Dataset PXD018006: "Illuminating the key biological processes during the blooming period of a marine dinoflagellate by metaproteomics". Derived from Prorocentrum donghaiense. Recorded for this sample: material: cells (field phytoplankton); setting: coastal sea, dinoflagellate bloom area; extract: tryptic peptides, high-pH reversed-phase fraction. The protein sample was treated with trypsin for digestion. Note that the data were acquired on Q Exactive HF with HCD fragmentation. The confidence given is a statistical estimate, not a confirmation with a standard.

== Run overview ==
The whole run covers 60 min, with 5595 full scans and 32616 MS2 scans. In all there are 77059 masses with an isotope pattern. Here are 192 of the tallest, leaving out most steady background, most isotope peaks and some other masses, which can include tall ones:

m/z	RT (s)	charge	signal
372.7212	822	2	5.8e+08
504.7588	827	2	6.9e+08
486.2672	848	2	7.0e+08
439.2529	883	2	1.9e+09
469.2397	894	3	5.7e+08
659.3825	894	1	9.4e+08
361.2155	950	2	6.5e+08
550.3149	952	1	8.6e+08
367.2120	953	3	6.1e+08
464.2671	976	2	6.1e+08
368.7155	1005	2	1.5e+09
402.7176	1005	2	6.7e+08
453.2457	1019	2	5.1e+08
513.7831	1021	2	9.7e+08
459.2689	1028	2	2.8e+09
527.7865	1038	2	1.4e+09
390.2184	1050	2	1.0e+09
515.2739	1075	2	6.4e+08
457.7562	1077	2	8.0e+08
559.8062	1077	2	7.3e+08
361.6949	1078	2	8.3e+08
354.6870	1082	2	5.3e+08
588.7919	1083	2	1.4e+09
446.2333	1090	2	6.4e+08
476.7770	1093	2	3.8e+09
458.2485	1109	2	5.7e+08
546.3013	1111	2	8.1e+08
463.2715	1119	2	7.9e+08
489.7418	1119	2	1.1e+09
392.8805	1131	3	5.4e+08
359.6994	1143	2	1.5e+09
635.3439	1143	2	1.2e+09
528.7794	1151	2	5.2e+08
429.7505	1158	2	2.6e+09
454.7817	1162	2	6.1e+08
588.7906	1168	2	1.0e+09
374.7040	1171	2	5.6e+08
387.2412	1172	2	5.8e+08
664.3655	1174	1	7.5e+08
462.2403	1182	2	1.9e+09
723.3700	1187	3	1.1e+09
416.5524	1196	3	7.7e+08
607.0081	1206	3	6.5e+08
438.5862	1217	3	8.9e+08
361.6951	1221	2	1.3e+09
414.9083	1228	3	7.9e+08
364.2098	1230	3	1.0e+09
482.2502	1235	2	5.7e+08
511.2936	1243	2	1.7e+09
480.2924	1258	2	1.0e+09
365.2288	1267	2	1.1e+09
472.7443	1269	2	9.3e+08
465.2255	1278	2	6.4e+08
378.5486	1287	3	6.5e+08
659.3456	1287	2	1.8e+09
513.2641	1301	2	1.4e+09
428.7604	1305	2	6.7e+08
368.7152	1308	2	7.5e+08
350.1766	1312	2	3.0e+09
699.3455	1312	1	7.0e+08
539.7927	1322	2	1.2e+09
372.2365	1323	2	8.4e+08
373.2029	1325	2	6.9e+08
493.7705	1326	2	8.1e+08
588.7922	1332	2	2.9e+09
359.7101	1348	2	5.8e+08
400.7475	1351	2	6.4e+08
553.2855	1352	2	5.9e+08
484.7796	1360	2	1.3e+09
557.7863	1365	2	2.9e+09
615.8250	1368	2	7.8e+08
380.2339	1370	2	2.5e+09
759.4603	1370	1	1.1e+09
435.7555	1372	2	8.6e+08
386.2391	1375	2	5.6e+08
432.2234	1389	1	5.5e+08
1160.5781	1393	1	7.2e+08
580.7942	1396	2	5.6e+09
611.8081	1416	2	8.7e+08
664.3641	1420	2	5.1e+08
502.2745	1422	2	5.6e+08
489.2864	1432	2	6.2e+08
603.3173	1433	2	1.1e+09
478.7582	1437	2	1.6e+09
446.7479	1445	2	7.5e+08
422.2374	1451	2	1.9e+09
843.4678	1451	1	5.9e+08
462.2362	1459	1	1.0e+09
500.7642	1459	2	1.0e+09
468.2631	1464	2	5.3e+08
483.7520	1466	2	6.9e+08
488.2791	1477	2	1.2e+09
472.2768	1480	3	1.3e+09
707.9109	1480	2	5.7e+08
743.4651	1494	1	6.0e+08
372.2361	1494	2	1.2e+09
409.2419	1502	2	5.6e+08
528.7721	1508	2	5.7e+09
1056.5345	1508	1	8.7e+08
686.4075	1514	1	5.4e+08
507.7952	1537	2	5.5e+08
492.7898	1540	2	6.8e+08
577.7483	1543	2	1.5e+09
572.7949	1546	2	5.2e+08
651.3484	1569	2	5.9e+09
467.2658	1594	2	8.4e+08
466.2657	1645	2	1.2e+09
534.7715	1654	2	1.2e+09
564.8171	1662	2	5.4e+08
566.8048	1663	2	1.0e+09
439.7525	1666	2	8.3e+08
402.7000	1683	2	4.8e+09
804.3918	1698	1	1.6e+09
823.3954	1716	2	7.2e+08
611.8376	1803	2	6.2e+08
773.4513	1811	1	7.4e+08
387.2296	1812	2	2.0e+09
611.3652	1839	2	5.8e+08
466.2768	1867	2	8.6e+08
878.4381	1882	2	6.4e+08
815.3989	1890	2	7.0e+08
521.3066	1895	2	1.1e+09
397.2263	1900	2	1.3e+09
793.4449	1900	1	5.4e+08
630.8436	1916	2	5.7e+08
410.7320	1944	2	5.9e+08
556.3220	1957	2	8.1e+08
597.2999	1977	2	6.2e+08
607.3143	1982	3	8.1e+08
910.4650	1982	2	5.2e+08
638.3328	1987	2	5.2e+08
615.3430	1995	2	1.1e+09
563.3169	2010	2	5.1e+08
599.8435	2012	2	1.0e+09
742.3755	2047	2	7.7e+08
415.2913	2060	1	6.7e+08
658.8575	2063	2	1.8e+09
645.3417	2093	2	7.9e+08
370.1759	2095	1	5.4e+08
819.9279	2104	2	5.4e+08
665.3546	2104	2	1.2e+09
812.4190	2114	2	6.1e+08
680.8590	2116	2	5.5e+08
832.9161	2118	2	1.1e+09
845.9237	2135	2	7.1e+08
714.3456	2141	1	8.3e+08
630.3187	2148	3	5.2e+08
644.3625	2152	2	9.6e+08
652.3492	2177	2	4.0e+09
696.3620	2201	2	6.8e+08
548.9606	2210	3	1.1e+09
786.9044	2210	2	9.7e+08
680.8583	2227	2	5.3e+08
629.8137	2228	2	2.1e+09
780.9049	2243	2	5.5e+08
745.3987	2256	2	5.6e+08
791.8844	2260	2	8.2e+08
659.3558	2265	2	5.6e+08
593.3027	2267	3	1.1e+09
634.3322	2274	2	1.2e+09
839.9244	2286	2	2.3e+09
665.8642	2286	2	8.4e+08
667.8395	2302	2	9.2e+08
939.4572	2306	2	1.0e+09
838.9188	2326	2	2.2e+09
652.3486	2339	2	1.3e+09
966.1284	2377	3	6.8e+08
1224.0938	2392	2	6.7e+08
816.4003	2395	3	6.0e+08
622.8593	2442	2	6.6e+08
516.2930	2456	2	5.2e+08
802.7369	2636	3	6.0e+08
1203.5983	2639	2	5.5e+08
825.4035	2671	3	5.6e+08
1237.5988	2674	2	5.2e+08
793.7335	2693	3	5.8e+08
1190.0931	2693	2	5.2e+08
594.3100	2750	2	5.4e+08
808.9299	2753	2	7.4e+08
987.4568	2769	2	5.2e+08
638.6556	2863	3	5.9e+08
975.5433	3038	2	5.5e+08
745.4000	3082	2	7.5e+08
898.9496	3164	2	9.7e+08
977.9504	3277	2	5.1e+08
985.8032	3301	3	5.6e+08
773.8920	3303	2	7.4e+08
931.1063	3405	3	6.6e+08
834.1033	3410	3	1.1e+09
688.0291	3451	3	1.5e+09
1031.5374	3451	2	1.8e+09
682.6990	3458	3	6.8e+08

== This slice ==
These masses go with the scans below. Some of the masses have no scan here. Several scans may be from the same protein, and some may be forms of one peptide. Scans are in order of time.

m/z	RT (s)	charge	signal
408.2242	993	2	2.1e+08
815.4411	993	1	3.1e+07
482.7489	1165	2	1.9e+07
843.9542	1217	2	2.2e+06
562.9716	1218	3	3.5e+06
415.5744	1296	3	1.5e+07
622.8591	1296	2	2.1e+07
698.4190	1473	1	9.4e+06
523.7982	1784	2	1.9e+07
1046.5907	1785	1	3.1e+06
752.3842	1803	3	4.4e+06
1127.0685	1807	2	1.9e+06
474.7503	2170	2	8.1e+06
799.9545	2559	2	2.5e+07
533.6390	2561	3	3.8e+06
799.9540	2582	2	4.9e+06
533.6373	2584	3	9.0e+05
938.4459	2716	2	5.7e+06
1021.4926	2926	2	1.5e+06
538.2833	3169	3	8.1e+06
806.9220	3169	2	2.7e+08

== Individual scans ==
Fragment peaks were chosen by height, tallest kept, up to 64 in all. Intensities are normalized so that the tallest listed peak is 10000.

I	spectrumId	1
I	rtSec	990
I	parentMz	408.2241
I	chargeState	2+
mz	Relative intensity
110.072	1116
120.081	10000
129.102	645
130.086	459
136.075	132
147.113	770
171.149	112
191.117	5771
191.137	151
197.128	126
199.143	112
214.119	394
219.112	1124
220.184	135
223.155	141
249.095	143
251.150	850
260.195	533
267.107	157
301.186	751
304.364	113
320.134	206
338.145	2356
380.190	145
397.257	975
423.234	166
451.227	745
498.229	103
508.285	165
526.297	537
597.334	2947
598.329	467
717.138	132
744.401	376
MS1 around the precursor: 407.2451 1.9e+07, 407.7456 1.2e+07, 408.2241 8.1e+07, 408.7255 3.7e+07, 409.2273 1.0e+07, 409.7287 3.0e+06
Ion assignments: 110.072 imm H; 120.081 imm F; 129.102 y1-H2O; 130.086 y1-NH3; 147.113 y1; 191.117 a2; 219.112 b2; 223.155 internal-HL-CO; 249.095 internal-EH-H2O; 251.150 internal-HL; 260.195 y2; 267.107 internal-EH; 320.134 internal-AEH-H2O; 338.145 internal-AEH; 380.190 internal-EHL; 397.257 y3; 451.227 internal-AEHL; 508.285 y4-H2O; 526.297 y4; 597.334 y5; 744.401 y6
Top hit: AFAEHLK (99%)
Protein: 40S ribosomal protein S19 (PCOR1329_LOCUS12747, A0ABN9QNJ9, Prorocentrum cordatum)

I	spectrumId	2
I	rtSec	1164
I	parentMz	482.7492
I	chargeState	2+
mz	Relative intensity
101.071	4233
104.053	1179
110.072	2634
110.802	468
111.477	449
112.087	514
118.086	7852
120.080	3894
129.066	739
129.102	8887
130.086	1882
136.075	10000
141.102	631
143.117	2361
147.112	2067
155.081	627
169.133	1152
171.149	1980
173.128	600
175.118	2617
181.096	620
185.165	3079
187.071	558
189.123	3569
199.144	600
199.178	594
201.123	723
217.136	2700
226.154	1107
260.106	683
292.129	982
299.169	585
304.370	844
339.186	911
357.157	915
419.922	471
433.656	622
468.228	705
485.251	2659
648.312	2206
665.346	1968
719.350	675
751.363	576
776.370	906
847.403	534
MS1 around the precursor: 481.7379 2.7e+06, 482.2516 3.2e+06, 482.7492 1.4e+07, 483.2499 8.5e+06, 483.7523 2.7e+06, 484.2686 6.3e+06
Ion assignments: 101.071 imm Q; 104.053 imm M; 118.086 y1; 136.075 imm Y; 189.123 y2; 226.154 b2; 299.169 y3-H2O; 339.186 b3-H2O; 357.157 internal-PMQ; 468.228 b4-NH3; 485.251 b4; 648.312 b5; 776.370 b6; 847.403 b7
Top hit: KPMQYQAV (99%)
Protein: DNA-directed RNA polymerases I, II, and III subunit RPABC4 (PCOR1329_LOCUS4418, A0ABN9PV20, Prorocentrum cordatum)

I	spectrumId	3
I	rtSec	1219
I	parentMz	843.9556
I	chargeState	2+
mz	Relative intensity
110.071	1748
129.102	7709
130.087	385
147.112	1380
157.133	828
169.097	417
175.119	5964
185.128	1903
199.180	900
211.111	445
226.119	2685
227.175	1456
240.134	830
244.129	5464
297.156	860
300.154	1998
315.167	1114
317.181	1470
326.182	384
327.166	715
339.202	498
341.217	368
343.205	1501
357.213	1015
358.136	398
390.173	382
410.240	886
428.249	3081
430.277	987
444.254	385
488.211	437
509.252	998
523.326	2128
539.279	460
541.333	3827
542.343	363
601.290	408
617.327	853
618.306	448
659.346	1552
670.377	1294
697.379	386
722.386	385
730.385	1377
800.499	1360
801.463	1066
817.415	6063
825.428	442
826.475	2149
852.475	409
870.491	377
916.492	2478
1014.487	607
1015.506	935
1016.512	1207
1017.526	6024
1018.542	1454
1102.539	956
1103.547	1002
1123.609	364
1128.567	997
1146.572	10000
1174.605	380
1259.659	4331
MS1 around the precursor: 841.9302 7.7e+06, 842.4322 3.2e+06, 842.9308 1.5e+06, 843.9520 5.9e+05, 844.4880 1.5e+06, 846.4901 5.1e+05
Ion assignments: 157.133 a2; 169.097 internal-PA; 175.119 y1; 185.128 b2; 244.129 internal-DK; 300.154 b3; 315.167 internal-ADK; 326.182 y3-NH3; 327.166 internal-QTP; 343.205 y3; 357.213 internal-DKI; 410.240 b4-H2O; 428.249 b4; 444.254 y4; 523.326 b5-H2O; 541.333 b5; 659.346 y6; 670.377 b6; 730.385 y7; 817.415 y8; 852.475 b8-H2O; 870.491 b8; 1017.526 y10; 1128.567 y11-H2O; 1146.572 y11; 1259.659 y12
Top hit: IADKIETVSASQTPAR (99%)
Protein: CRAL-TRIO domain-containing protein (PCOR1329_LOCUS44381, A0ABN9U2Q1, Prorocentrum cordatum)

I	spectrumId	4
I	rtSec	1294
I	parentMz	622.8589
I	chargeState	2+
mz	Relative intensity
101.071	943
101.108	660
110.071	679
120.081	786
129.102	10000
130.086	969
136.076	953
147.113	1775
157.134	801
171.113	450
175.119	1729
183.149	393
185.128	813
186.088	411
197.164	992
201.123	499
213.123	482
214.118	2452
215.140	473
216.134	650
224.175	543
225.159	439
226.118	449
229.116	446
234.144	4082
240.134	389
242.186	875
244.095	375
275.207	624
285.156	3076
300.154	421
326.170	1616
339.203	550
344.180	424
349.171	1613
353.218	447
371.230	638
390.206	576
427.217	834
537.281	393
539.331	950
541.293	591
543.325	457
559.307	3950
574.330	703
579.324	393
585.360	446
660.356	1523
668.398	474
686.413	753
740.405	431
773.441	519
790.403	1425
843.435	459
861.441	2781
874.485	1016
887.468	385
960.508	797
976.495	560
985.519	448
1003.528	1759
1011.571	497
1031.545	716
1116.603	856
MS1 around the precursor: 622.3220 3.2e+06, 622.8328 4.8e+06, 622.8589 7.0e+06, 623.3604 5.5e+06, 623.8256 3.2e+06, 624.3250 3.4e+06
Ion assignments: 101.108 a1; 129.102 y1-H2O; 130.086 y1-NH3; 147.113 y1; 216.134 y2-H2O; 224.175 b2-H2O; 225.159 b2-NH3; 234.144 y2; 242.186 b2; 326.170 internal-PID; 344.180 internal-LET; 349.171 y3; 353.218 b3-H2O; 371.230 b3; 427.217 internal-TPID; 541.293 y5-H2O; 559.307 y5; 585.360 b5; 660.356 y6; 668.398 b6-H2O; 686.413 b6; 773.441 y7; 874.485 y8; 985.519 y9-H2O; 1003.528 y9; 1011.571 b9; 1116.603 y10
Top hit: KLETITPIDSK (99%)
Protein: FHA domain-containing protein (PCOR1329_LOCUS35072, A0ABN9T356, Prorocentrum cordatum)

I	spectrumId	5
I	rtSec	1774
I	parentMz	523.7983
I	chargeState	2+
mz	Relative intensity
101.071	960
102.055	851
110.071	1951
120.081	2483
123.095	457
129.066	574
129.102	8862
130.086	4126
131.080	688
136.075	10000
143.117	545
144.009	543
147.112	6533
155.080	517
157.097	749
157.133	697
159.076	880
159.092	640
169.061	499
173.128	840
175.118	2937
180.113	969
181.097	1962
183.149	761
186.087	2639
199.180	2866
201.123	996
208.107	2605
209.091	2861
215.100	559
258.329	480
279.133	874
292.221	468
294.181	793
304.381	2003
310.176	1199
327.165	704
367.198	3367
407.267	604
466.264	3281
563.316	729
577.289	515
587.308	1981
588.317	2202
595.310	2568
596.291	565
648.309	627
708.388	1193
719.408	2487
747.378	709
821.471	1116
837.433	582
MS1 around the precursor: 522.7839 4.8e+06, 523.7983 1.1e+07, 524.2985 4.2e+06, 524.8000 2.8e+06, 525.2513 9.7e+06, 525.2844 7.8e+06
Ion assignments: 101.071 a1; 102.055 imm E; 129.102 y1-H2O; 130.086 y1-NH3; 136.075 imm Y; 147.112 y1; 157.097 internal-VG; 208.107 b2-H2O; 209.091 b2-NH3; 310.176 y2; 367.198 y3; 466.264 y4; 563.316 b5-H2O; 577.289 y5-H2O; 595.310 y5; 708.388 y6; 719.408 b7-H2O; 821.471 y7
Top hit: QPLIEVGYK (99%)
Protein: PCI domain-containing protein (PCOR1329_LOCUS43059, A0ABN9TZS1, Prorocentrum cordatum)

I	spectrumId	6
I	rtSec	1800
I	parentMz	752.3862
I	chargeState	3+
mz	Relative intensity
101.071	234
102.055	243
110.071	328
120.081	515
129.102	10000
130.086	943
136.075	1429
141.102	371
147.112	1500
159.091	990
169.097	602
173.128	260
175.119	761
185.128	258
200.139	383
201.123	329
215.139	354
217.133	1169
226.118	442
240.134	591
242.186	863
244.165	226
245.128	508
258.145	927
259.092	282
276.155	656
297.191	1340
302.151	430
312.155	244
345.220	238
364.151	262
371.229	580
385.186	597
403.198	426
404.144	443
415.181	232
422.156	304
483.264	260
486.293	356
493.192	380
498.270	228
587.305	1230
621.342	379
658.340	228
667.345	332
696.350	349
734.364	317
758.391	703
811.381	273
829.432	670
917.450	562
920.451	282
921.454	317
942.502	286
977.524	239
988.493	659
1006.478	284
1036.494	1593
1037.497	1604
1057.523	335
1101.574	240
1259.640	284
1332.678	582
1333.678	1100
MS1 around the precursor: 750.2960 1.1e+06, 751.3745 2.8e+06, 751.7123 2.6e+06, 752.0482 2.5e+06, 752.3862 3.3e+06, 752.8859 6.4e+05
Ion assignments: 101.071 imm Q; 102.055 imm E; 129.102 y1-H2O; 130.086 y1-NH3; 136.075 imm Y; 147.112 y1; 159.091 imm W; 242.186 b2; 258.145 y2-H2O; 276.155 y2; 297.191 internal-PAK; 364.151 internal-EYA; 371.229 b3; 404.144 internal-EEY-H2O; 422.156 internal-EEY; 493.192 internal-EEYA; 696.350 y6; 734.364 b6; 811.381 y7; 920.451 b7; 921.454 b7 M+1; 1036.494 y9; 1037.497 y9 M+1; 1332.678 y12; 1333.678 y12 M+1
Top hit: LKEEYAWPAKPQDSYGLEK isolated at M+3 (99%)
Protein: NAD-dependent epimerase/dehydratase domain-containing protein (PCOR1329_LOCUS72730, A0ABN9X263, Prorocentrum cordatum)

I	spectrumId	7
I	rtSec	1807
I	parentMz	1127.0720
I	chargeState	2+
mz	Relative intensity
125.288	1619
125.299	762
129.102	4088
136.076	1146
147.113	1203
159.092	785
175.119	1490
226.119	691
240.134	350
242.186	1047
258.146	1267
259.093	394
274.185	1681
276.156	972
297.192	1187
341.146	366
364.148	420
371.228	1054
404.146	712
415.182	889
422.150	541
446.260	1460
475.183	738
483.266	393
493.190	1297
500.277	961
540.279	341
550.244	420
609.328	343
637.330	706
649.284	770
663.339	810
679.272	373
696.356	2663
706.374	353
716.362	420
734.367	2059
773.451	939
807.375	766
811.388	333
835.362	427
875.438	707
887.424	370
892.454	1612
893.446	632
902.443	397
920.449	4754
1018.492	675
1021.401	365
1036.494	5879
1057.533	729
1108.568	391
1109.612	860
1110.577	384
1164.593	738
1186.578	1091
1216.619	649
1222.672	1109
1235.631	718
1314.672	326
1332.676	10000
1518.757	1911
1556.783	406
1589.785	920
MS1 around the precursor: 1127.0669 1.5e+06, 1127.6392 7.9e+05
Ion assignments: 129.102 y1-H2O; 136.076 imm Y; 147.113 y1; 159.092 imm W; 226.119 internal-PQ; 242.186 b2; 258.146 y2-H2O; 259.093 internal-EE; 276.156 y2; 297.192 internal-PAK; 341.146 internal-PQD; 364.148 internal-EYA; 371.228 b3; 446.260 y4; 493.190 internal-EEYA; 500.277 b4; 609.328 y5; 637.330 internal-PAKPQD; 663.339 b5; 696.356 y6; 706.374 a6; 716.362 b6-H2O; 734.367 b6; 811.388 y7; 892.454 a7; 902.443 b7-H2O; 920.449 b7; 1018.492 y9-H2O; 1036.494 y9; 1164.593 y10; 1216.619 b10; 1235.631 y11; 1314.672 y12-H2O; 1332.676 y12; 1518.757 y13; 1556.783 b13; 1589.785 y14
Top hit: LKEEYAWPAKPQDSYGLEK isolated at M+1 (99%)
Protein: NAD-dependent epimerase/dehydratase domain-containing protein (PCOR1329_LOCUS72730, A0ABN9X263, Prorocentrum cordatum)

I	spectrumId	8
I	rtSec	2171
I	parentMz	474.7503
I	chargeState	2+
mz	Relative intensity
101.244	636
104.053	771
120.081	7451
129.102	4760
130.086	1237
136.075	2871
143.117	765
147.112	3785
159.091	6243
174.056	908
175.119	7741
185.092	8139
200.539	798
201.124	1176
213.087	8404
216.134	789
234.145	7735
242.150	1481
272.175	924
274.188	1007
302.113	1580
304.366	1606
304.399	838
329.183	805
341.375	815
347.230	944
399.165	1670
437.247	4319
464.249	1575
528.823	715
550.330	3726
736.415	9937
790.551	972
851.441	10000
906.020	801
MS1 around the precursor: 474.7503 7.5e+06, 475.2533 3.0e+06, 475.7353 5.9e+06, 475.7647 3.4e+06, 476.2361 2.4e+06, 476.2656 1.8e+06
Ion assignments: 136.075 imm Y; 159.091 imm W; 175.119 y1; 185.092 a2; 213.087 b2; 274.188 y2; 302.113 internal-DW; 399.165 b3; 437.247 y3; 550.330 y4; 736.415 y5; 851.441 y6
Top hit: PDWLYVR (99%)
Protein: 40S ribosomal protein S19 (PCOR1329_LOCUS12747, A0ABN9QNJ9, Prorocentrum cordatum)

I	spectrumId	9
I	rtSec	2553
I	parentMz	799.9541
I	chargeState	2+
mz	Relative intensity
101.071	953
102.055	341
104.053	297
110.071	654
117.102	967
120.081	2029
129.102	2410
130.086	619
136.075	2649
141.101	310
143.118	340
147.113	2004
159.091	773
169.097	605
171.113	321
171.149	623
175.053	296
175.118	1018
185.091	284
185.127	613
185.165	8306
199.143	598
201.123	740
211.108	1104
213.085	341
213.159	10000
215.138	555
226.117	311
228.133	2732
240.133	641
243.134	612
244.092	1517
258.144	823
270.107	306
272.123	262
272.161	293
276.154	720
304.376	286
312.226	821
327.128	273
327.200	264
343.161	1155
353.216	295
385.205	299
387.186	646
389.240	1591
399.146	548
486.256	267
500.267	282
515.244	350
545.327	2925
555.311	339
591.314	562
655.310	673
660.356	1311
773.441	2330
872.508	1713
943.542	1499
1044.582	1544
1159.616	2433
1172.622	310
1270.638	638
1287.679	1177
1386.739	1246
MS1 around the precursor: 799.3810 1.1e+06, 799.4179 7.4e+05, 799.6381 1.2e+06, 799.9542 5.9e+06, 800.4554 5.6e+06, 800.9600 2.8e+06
Ion assignments: 101.071 imm Q; 102.055 imm E; 129.102 y1-H2O; 130.086 y1-NH3; 143.118 internal-AV-CO; 147.113 y1; 171.113 internal-AV; 171.149 internal-VV-CO; 185.165 a2; 199.143 internal-VV; 213.159 b2; 215.138 internal-LE-CO; 228.133 internal-VQ; 243.134 internal-LE; 244.092 internal-QD; 258.144 y2-H2O; 272.123 internal-DGV; 272.161 internal-TAV; 276.154 y2; 312.226 b3; 327.200 internal-VVQ; 343.161 internal-VQD; 385.205 internal-VLDG; 387.186 internal-DTAV; 389.240 y3; 545.327 y5; 555.311 b5; 660.356 y6; 773.441 y7; 872.508 y8; 943.542 y9; 1044.582 y10; 1159.616 y11; 1270.638 y12-NH3; 1287.679 y12; 1386.739 y13
Top hit: IVVQDTAVLDGVLEK (99%)
Protein: NAD-dependent epimerase/dehydratase domain-containing protein (PCOR1329_LOCUS72730, A0ABN9X263, Prorocentrum cordatum)

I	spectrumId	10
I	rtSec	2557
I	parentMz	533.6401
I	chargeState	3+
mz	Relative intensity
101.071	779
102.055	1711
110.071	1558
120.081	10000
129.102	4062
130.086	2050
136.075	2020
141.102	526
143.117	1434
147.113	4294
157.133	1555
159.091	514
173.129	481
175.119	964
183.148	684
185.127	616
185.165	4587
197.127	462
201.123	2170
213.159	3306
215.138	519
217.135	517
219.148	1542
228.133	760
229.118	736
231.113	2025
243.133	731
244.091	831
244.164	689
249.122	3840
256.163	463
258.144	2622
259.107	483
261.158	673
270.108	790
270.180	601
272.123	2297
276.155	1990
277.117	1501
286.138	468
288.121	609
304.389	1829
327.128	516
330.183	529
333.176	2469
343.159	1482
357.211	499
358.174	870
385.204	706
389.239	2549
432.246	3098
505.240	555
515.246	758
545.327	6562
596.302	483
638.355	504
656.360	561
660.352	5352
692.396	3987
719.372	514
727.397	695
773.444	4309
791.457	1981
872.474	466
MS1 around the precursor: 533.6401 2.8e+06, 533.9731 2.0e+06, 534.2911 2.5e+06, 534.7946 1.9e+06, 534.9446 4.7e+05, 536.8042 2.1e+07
Same neutral mass as scan 9, in a different charge state and at about the same time. Shared peaks include that scan's b2, y1, y2, y3, y5, y6 and y7.
Ion assignments: 101.071 imm Q; 102.055 imm E; 129.102 y1-H2O; 130.086 y1-NH3; 147.113 y1; 185.165 a2; 213.159 b2; 258.144 y2-H2O; 270.108 internal-DTA-H2O; 270.180 internal-GVL; 272.123 internal-DGV; 276.155 y2; 286.138 internal-LDG; 288.121 internal-DTA; 343.159 internal-VQD; 385.204 internal-VLDG; 389.239 y3; 545.327 y5; 638.355 b6-H2O; 656.360 b6; 660.352 y6; 727.397 b7; 773.444 y7
Top hit: IVVQDTAVLDGVLEK (99%)
Protein: NAD-dependent epimerase/dehydratase domain-containing protein (PCOR1329_LOCUS72730, A0ABN9X263, Prorocentrum cordatum)

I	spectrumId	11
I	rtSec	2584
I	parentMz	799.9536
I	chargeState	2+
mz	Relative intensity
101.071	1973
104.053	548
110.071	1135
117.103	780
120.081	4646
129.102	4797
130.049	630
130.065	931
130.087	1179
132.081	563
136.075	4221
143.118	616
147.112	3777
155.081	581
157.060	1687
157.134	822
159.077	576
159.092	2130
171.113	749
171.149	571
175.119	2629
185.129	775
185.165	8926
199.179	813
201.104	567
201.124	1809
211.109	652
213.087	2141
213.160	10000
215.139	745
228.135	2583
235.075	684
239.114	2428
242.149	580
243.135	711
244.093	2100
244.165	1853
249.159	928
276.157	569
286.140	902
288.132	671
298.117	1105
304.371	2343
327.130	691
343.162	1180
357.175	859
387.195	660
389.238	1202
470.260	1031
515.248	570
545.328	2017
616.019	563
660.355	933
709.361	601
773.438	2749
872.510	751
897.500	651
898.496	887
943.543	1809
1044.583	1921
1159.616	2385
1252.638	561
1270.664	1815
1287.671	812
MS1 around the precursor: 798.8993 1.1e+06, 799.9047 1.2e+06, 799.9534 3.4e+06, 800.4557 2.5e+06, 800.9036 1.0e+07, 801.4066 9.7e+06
Same precursor as scan 9. The peaks in common include that scan's y5, y6, y7, y8, y9, y10, y11 and y12.
Ion assignments: 101.071 imm Q; 129.102 y1-H2O; 130.087 y1-NH3; 147.112 y1; 185.165 a2; 213.160 b2; 276.157 y2; 286.140 internal-LDG; 343.162 internal-VQD; 389.238 y3; 545.328 y5; 660.355 y6; 773.438 y7; 872.510 y8; 943.543 y9; 1044.583 y10; 1159.616 y11; 1270.664 y12-NH3; 1287.671 y12
Top hit: IVVQDTAVLDGVLEK (99%)
Protein: NAD-dependent epimerase/dehydratase domain-containing protein (PCOR1329_LOCUS72730, A0ABN9X263, Prorocentrum cordatum)

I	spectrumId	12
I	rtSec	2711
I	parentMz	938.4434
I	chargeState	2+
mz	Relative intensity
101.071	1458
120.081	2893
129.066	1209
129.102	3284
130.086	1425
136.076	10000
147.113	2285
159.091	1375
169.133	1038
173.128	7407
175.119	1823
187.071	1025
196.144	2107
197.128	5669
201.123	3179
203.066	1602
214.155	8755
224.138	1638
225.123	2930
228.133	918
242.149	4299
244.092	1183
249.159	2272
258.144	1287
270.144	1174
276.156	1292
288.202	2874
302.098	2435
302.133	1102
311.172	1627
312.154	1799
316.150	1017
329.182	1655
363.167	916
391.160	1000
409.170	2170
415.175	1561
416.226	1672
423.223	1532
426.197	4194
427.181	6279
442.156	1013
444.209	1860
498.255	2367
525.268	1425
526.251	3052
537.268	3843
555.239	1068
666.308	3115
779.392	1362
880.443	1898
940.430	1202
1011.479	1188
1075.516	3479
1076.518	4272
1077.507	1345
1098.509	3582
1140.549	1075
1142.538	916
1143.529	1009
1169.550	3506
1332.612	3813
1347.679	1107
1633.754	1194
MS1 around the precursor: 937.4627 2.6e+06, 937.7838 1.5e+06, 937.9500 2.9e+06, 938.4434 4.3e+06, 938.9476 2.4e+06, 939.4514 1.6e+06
Ion assignments: 101.071 a1; 120.081 imm F; 129.102 y1-H2O; 130.086 y1-NH3; 136.076 imm Y; 147.113 y1; 173.128 internal-LS-CO; 201.123 internal-LS; 203.066 internal-SD; 214.155 a2; 224.138 b2-H2O; 225.123 b2-NH3; 242.149 b2; 244.092 internal-EN; 258.144 y2-H2O; 276.156 y2; 302.133 internal-SDV; 311.172 b3-H2O; 312.154 b3-NH3; 316.150 internal-LSD; 329.182 b3; 391.160 internal-ENF; 423.223 y3; 426.197 b4-H2O; 427.181 b4-NH3; 444.209 b4; 525.268 b5-H2O; 526.251 b5-NH3; 537.268 y4; 666.308 y5; 779.392 y6; 880.443 y7; 1011.479 y8; 1098.509 y9; 1169.550 y10; 1332.612 y11; 1633.754 y14
Top hit: QLSDVYASMTIENFEK isolated at M+1 (99%)
Protein: PCI domain-containing protein (PCOR1329_LOCUS43059, A0ABN9TZS1, Prorocentrum cordatum)

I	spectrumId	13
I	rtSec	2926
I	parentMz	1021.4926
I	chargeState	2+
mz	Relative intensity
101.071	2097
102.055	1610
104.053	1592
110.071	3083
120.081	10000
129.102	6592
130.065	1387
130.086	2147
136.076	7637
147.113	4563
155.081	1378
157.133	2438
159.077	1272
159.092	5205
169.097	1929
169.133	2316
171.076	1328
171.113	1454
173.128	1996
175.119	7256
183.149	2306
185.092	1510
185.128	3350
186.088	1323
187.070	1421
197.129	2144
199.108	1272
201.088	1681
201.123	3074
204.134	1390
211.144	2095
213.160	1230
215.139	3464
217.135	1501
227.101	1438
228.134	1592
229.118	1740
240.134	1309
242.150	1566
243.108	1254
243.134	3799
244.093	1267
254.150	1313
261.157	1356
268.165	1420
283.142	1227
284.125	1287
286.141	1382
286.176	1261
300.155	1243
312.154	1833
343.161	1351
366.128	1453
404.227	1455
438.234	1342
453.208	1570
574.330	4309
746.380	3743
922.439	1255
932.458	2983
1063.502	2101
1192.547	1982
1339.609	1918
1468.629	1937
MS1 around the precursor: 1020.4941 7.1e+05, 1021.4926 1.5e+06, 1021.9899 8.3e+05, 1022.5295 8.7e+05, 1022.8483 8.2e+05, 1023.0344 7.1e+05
Ion assignments: 101.071 imm Q; 102.055 imm E; 104.053 imm M; 120.081 imm F; 157.133 a2; 159.092 imm W; 175.119 y1; 185.128 b2; 268.165 b3-H2O; 286.141 internal-DGI; 286.176 b3; 343.161 internal-GDGI; 404.227 y3; 574.330 y5; 746.380 y7; 932.458 y8; 1063.502 y9; 1192.547 y10; 1339.609 y11
Top hit: AITSTVEFEMWGDGIQTR isolated at M+1 (99%)
Protein: NAD-dependent epimerase/dehydratase domain-containing protein (PCOR1329_LOCUS72730, A0ABN9X263, Prorocentrum cordatum)

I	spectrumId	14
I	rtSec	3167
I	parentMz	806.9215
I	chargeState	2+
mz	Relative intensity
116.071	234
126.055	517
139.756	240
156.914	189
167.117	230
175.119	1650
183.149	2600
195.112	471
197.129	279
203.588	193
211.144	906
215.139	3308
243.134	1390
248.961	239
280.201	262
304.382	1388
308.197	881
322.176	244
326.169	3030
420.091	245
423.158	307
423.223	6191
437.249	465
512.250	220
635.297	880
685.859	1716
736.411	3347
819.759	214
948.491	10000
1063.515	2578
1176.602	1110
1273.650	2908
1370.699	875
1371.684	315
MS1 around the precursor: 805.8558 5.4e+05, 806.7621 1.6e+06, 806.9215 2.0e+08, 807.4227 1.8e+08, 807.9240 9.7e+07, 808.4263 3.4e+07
Compared with scan 8, this peptide measures about 664.34 Da heavier. Recurring here: scan 8's y1, y3 and y5. Moved by the same mass: that scan's b3 to 1063.515 (b9 here).
Ion assignments: 167.117 internal-PP-CO; 175.119 y1; 183.149 internal-LP-CO; 195.112 internal-PP; 211.144 internal-LP; 215.139 a2; 243.134 b2; 308.197 internal-LPP; 322.176 b3-H2O; 326.169 internal-PLD; 423.223 internal-PPLD; 437.249 y3; 512.250 internal-PDWL; 685.859 y11^2; 736.411 y5; 948.491 y7; 1063.515 b9; 1176.602 b10; 1273.650 y10; 1370.699 y11
Top hit: ELPPLDPDWLYVR (99%)
Protein: 40S ribosomal protein S19 (PCOR1329_LOCUS12747, A0ABN9QNJ9, Prorocentrum cordatum)

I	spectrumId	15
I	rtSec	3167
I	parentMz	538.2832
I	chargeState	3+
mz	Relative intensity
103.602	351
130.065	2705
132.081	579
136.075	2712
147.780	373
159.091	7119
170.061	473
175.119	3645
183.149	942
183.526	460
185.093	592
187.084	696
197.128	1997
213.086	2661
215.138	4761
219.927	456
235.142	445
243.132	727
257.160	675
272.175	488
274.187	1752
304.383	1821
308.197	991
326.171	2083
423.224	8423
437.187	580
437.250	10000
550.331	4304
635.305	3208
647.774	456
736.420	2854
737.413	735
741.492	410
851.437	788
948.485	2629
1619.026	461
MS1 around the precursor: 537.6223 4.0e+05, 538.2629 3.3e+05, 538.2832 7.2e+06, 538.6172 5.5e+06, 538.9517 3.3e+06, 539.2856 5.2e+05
The same neutral mass as scan 14, at another charge and at about the same time. Recurring here: that scan's b2, y1, y3, y5 and y7.
Ion assignments: 136.075 imm Y; 159.091 imm W; 175.119 y1; 185.093 internal-DP-CO; 213.086 internal-DP; 215.138 a2; 243.132 b2; 257.160 y2-NH3; 274.187 y2; 308.197 internal-LPP; 326.171 internal-PLD; 423.224 internal-PPLD; 437.250 y3; 550.331 b5; 635.305 internal-PPLDPD; 736.420 y5; 851.437 y6; 948.485 y7
Top hit: ELPPLDPDWLYVR (99%)
Protein: 40S ribosomal protein S19 (PCOR1329_LOCUS12747, A0ABN9QNJ9, Prorocentrum cordatum)

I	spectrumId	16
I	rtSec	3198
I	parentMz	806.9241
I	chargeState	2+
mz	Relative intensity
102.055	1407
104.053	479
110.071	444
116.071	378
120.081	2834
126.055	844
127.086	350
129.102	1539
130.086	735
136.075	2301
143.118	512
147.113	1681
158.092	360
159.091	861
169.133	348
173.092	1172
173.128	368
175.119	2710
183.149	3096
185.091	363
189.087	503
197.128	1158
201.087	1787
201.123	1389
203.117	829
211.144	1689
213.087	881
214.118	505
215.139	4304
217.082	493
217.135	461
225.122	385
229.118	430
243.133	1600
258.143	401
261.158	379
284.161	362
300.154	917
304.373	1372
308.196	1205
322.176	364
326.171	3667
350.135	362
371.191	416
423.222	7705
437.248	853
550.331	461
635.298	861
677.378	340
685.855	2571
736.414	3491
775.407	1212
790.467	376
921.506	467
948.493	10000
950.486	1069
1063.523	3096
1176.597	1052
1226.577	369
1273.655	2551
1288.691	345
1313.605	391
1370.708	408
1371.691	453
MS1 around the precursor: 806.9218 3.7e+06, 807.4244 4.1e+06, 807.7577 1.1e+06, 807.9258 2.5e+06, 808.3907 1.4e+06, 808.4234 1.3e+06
Same precursor as scan 14. Shared peaks include that scan's b9, b10, y1, y5, y7, y10, y11 and y11^2.
Ion assignments: 102.055 a1; 136.075 imm Y; 158.092 y1-NH3; 159.091 imm W; 175.119 y1; 183.149 internal-LP-CO; 185.091 internal-DP-CO; 201.123 internal-LD-CO; 211.144 internal-LP; 213.087 internal-DP; 215.139 a2; 225.122 b2-H2O; 229.118 internal-LD; 243.133 b2; 308.196 internal-LPP; 322.176 b3-H2O; 326.171 internal-PLD; 423.222 internal-PPLD; 437.248 b4; 550.331 b5; 685.855 y11^2; 736.414 y5; 948.493 y7; 1063.523 b9; 1176.597 b10; 1273.655 y10; 1370.708 y11
Top hit: ELPPLDPDWLYVR (99%)
Protein: 40S ribosomal protein S19 (PCOR1329_LOCUS12747, A0ABN9QNJ9, Prorocentrum cordatum)

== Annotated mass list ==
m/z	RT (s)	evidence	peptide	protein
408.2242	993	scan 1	AFAEHLK	40S ribosomal protein S19 (A0ABN9QNJ9)
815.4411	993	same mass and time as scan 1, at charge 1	AFAEHLK	40S ribosomal protein S19 (A0ABN9QNJ9)
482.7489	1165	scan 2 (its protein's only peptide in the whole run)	KPMQYQAV	DNA-directed RNA polymerases I, II, and III subunit RPABC4 (A0ABN9PV20) (rests on one peptide)
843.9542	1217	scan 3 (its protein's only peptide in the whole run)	IADKIETVSASQTPAR	CRAL-TRIO domain-containing protein (A0ABN9U2Q1) (rests on one peptide)
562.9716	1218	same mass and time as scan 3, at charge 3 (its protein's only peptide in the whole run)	IADKIETVSASQTPAR	CRAL-TRIO domain-containing protein (A0ABN9U2Q1) (rests on one peptide)
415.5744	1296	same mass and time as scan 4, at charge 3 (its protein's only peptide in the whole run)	KLETITPIDSK	FHA domain-containing protein (A0ABN9T356) (rests on one peptide)
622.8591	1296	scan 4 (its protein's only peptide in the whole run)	KLETITPIDSK	FHA domain-containing protein (A0ABN9T356) (rests on one peptide)
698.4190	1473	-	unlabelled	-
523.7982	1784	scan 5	QPLIEVGYK	PCI domain-containing protein (A0ABN9TZS1)
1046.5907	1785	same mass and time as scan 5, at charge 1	QPLIEVGYK	PCI domain-containing protein (A0ABN9TZS1)
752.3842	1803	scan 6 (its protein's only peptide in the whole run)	LKEEYAWPAKPQDSYGLEK isolated at M+3	NAD-dependent epimerase/dehydratase domain-containing protein (A0ABN9X263) (rests on one peptide)
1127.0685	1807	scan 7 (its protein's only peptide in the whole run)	LKEEYAWPAKPQDSYGLEK isolated at M+1	NAD-dependent epimerase/dehydratase domain-containing protein (A0ABN9X263) (rests on one peptide)
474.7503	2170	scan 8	PDWLYVR	40S ribosomal protein S19 (A0ABN9QNJ9)
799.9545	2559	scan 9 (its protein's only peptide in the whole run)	IVVQDTAVLDGVLEK	NAD-dependent epimerase/dehydratase domain-containing protein (A0ABN9X263) (rests on one peptide)
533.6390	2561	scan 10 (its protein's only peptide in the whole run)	IVVQDTAVLDGVLEK	NAD-dependent epimerase/dehydratase domain-containing protein (A0ABN9X263) (rests on one peptide)
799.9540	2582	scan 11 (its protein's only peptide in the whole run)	IVVQDTAVLDGVLEK	NAD-dependent epimerase/dehydratase domain-containing protein (A0ABN9X263) (rests on one peptide)
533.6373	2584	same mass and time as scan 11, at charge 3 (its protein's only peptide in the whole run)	IVVQDTAVLDGVLEK	NAD-dependent epimerase/dehydratase domain-containing protein (A0ABN9X263) (rests on one peptide)
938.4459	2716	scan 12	QLSDVYASMTIENFEK isolated at M+1	PCI domain-containing protein (A0ABN9TZS1)
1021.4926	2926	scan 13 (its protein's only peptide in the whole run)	AITSTVEFEMWGDGIQTR isolated at M+1	NAD-dependent epimerase/dehydratase domain-containing protein (A0ABN9X263) (rests on one peptide)
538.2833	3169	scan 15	ELPPLDPDWLYVR	40S ribosomal protein S19 (A0ABN9QNJ9)
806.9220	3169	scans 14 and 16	ELPPLDPDWLYVR	40S ribosomal protein S19 (A0ABN9QNJ9)

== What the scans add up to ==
- Scans 1, 8, 14, 15 and 16: 3 peptides of 40S ribosomal protein S19 (PCOR1329_LOCUS12747, A0ABN9QNJ9, Prorocentrum cordatum). These scans cover residues 32-38 and 59-71 of its 204 residues.
- Scans 5 and 12: 2 peptides of PCI domain-containing protein (PCOR1329_LOCUS43059, A0ABN9TZS1, Prorocentrum cordatum). These scans cover residues 447-462 and 511-519 of its 1234 residues.
- Scans 6, 7, 9, 10, 11 and 13: 3 peptides of NAD-dependent epimerase/dehydratase domain-containing protein (PCOR1329_LOCUS72730, A0ABN9X263, Prorocentrum cordatum). These scans cover residues 162-180, 228-245 and 360-374 of its 909 residues.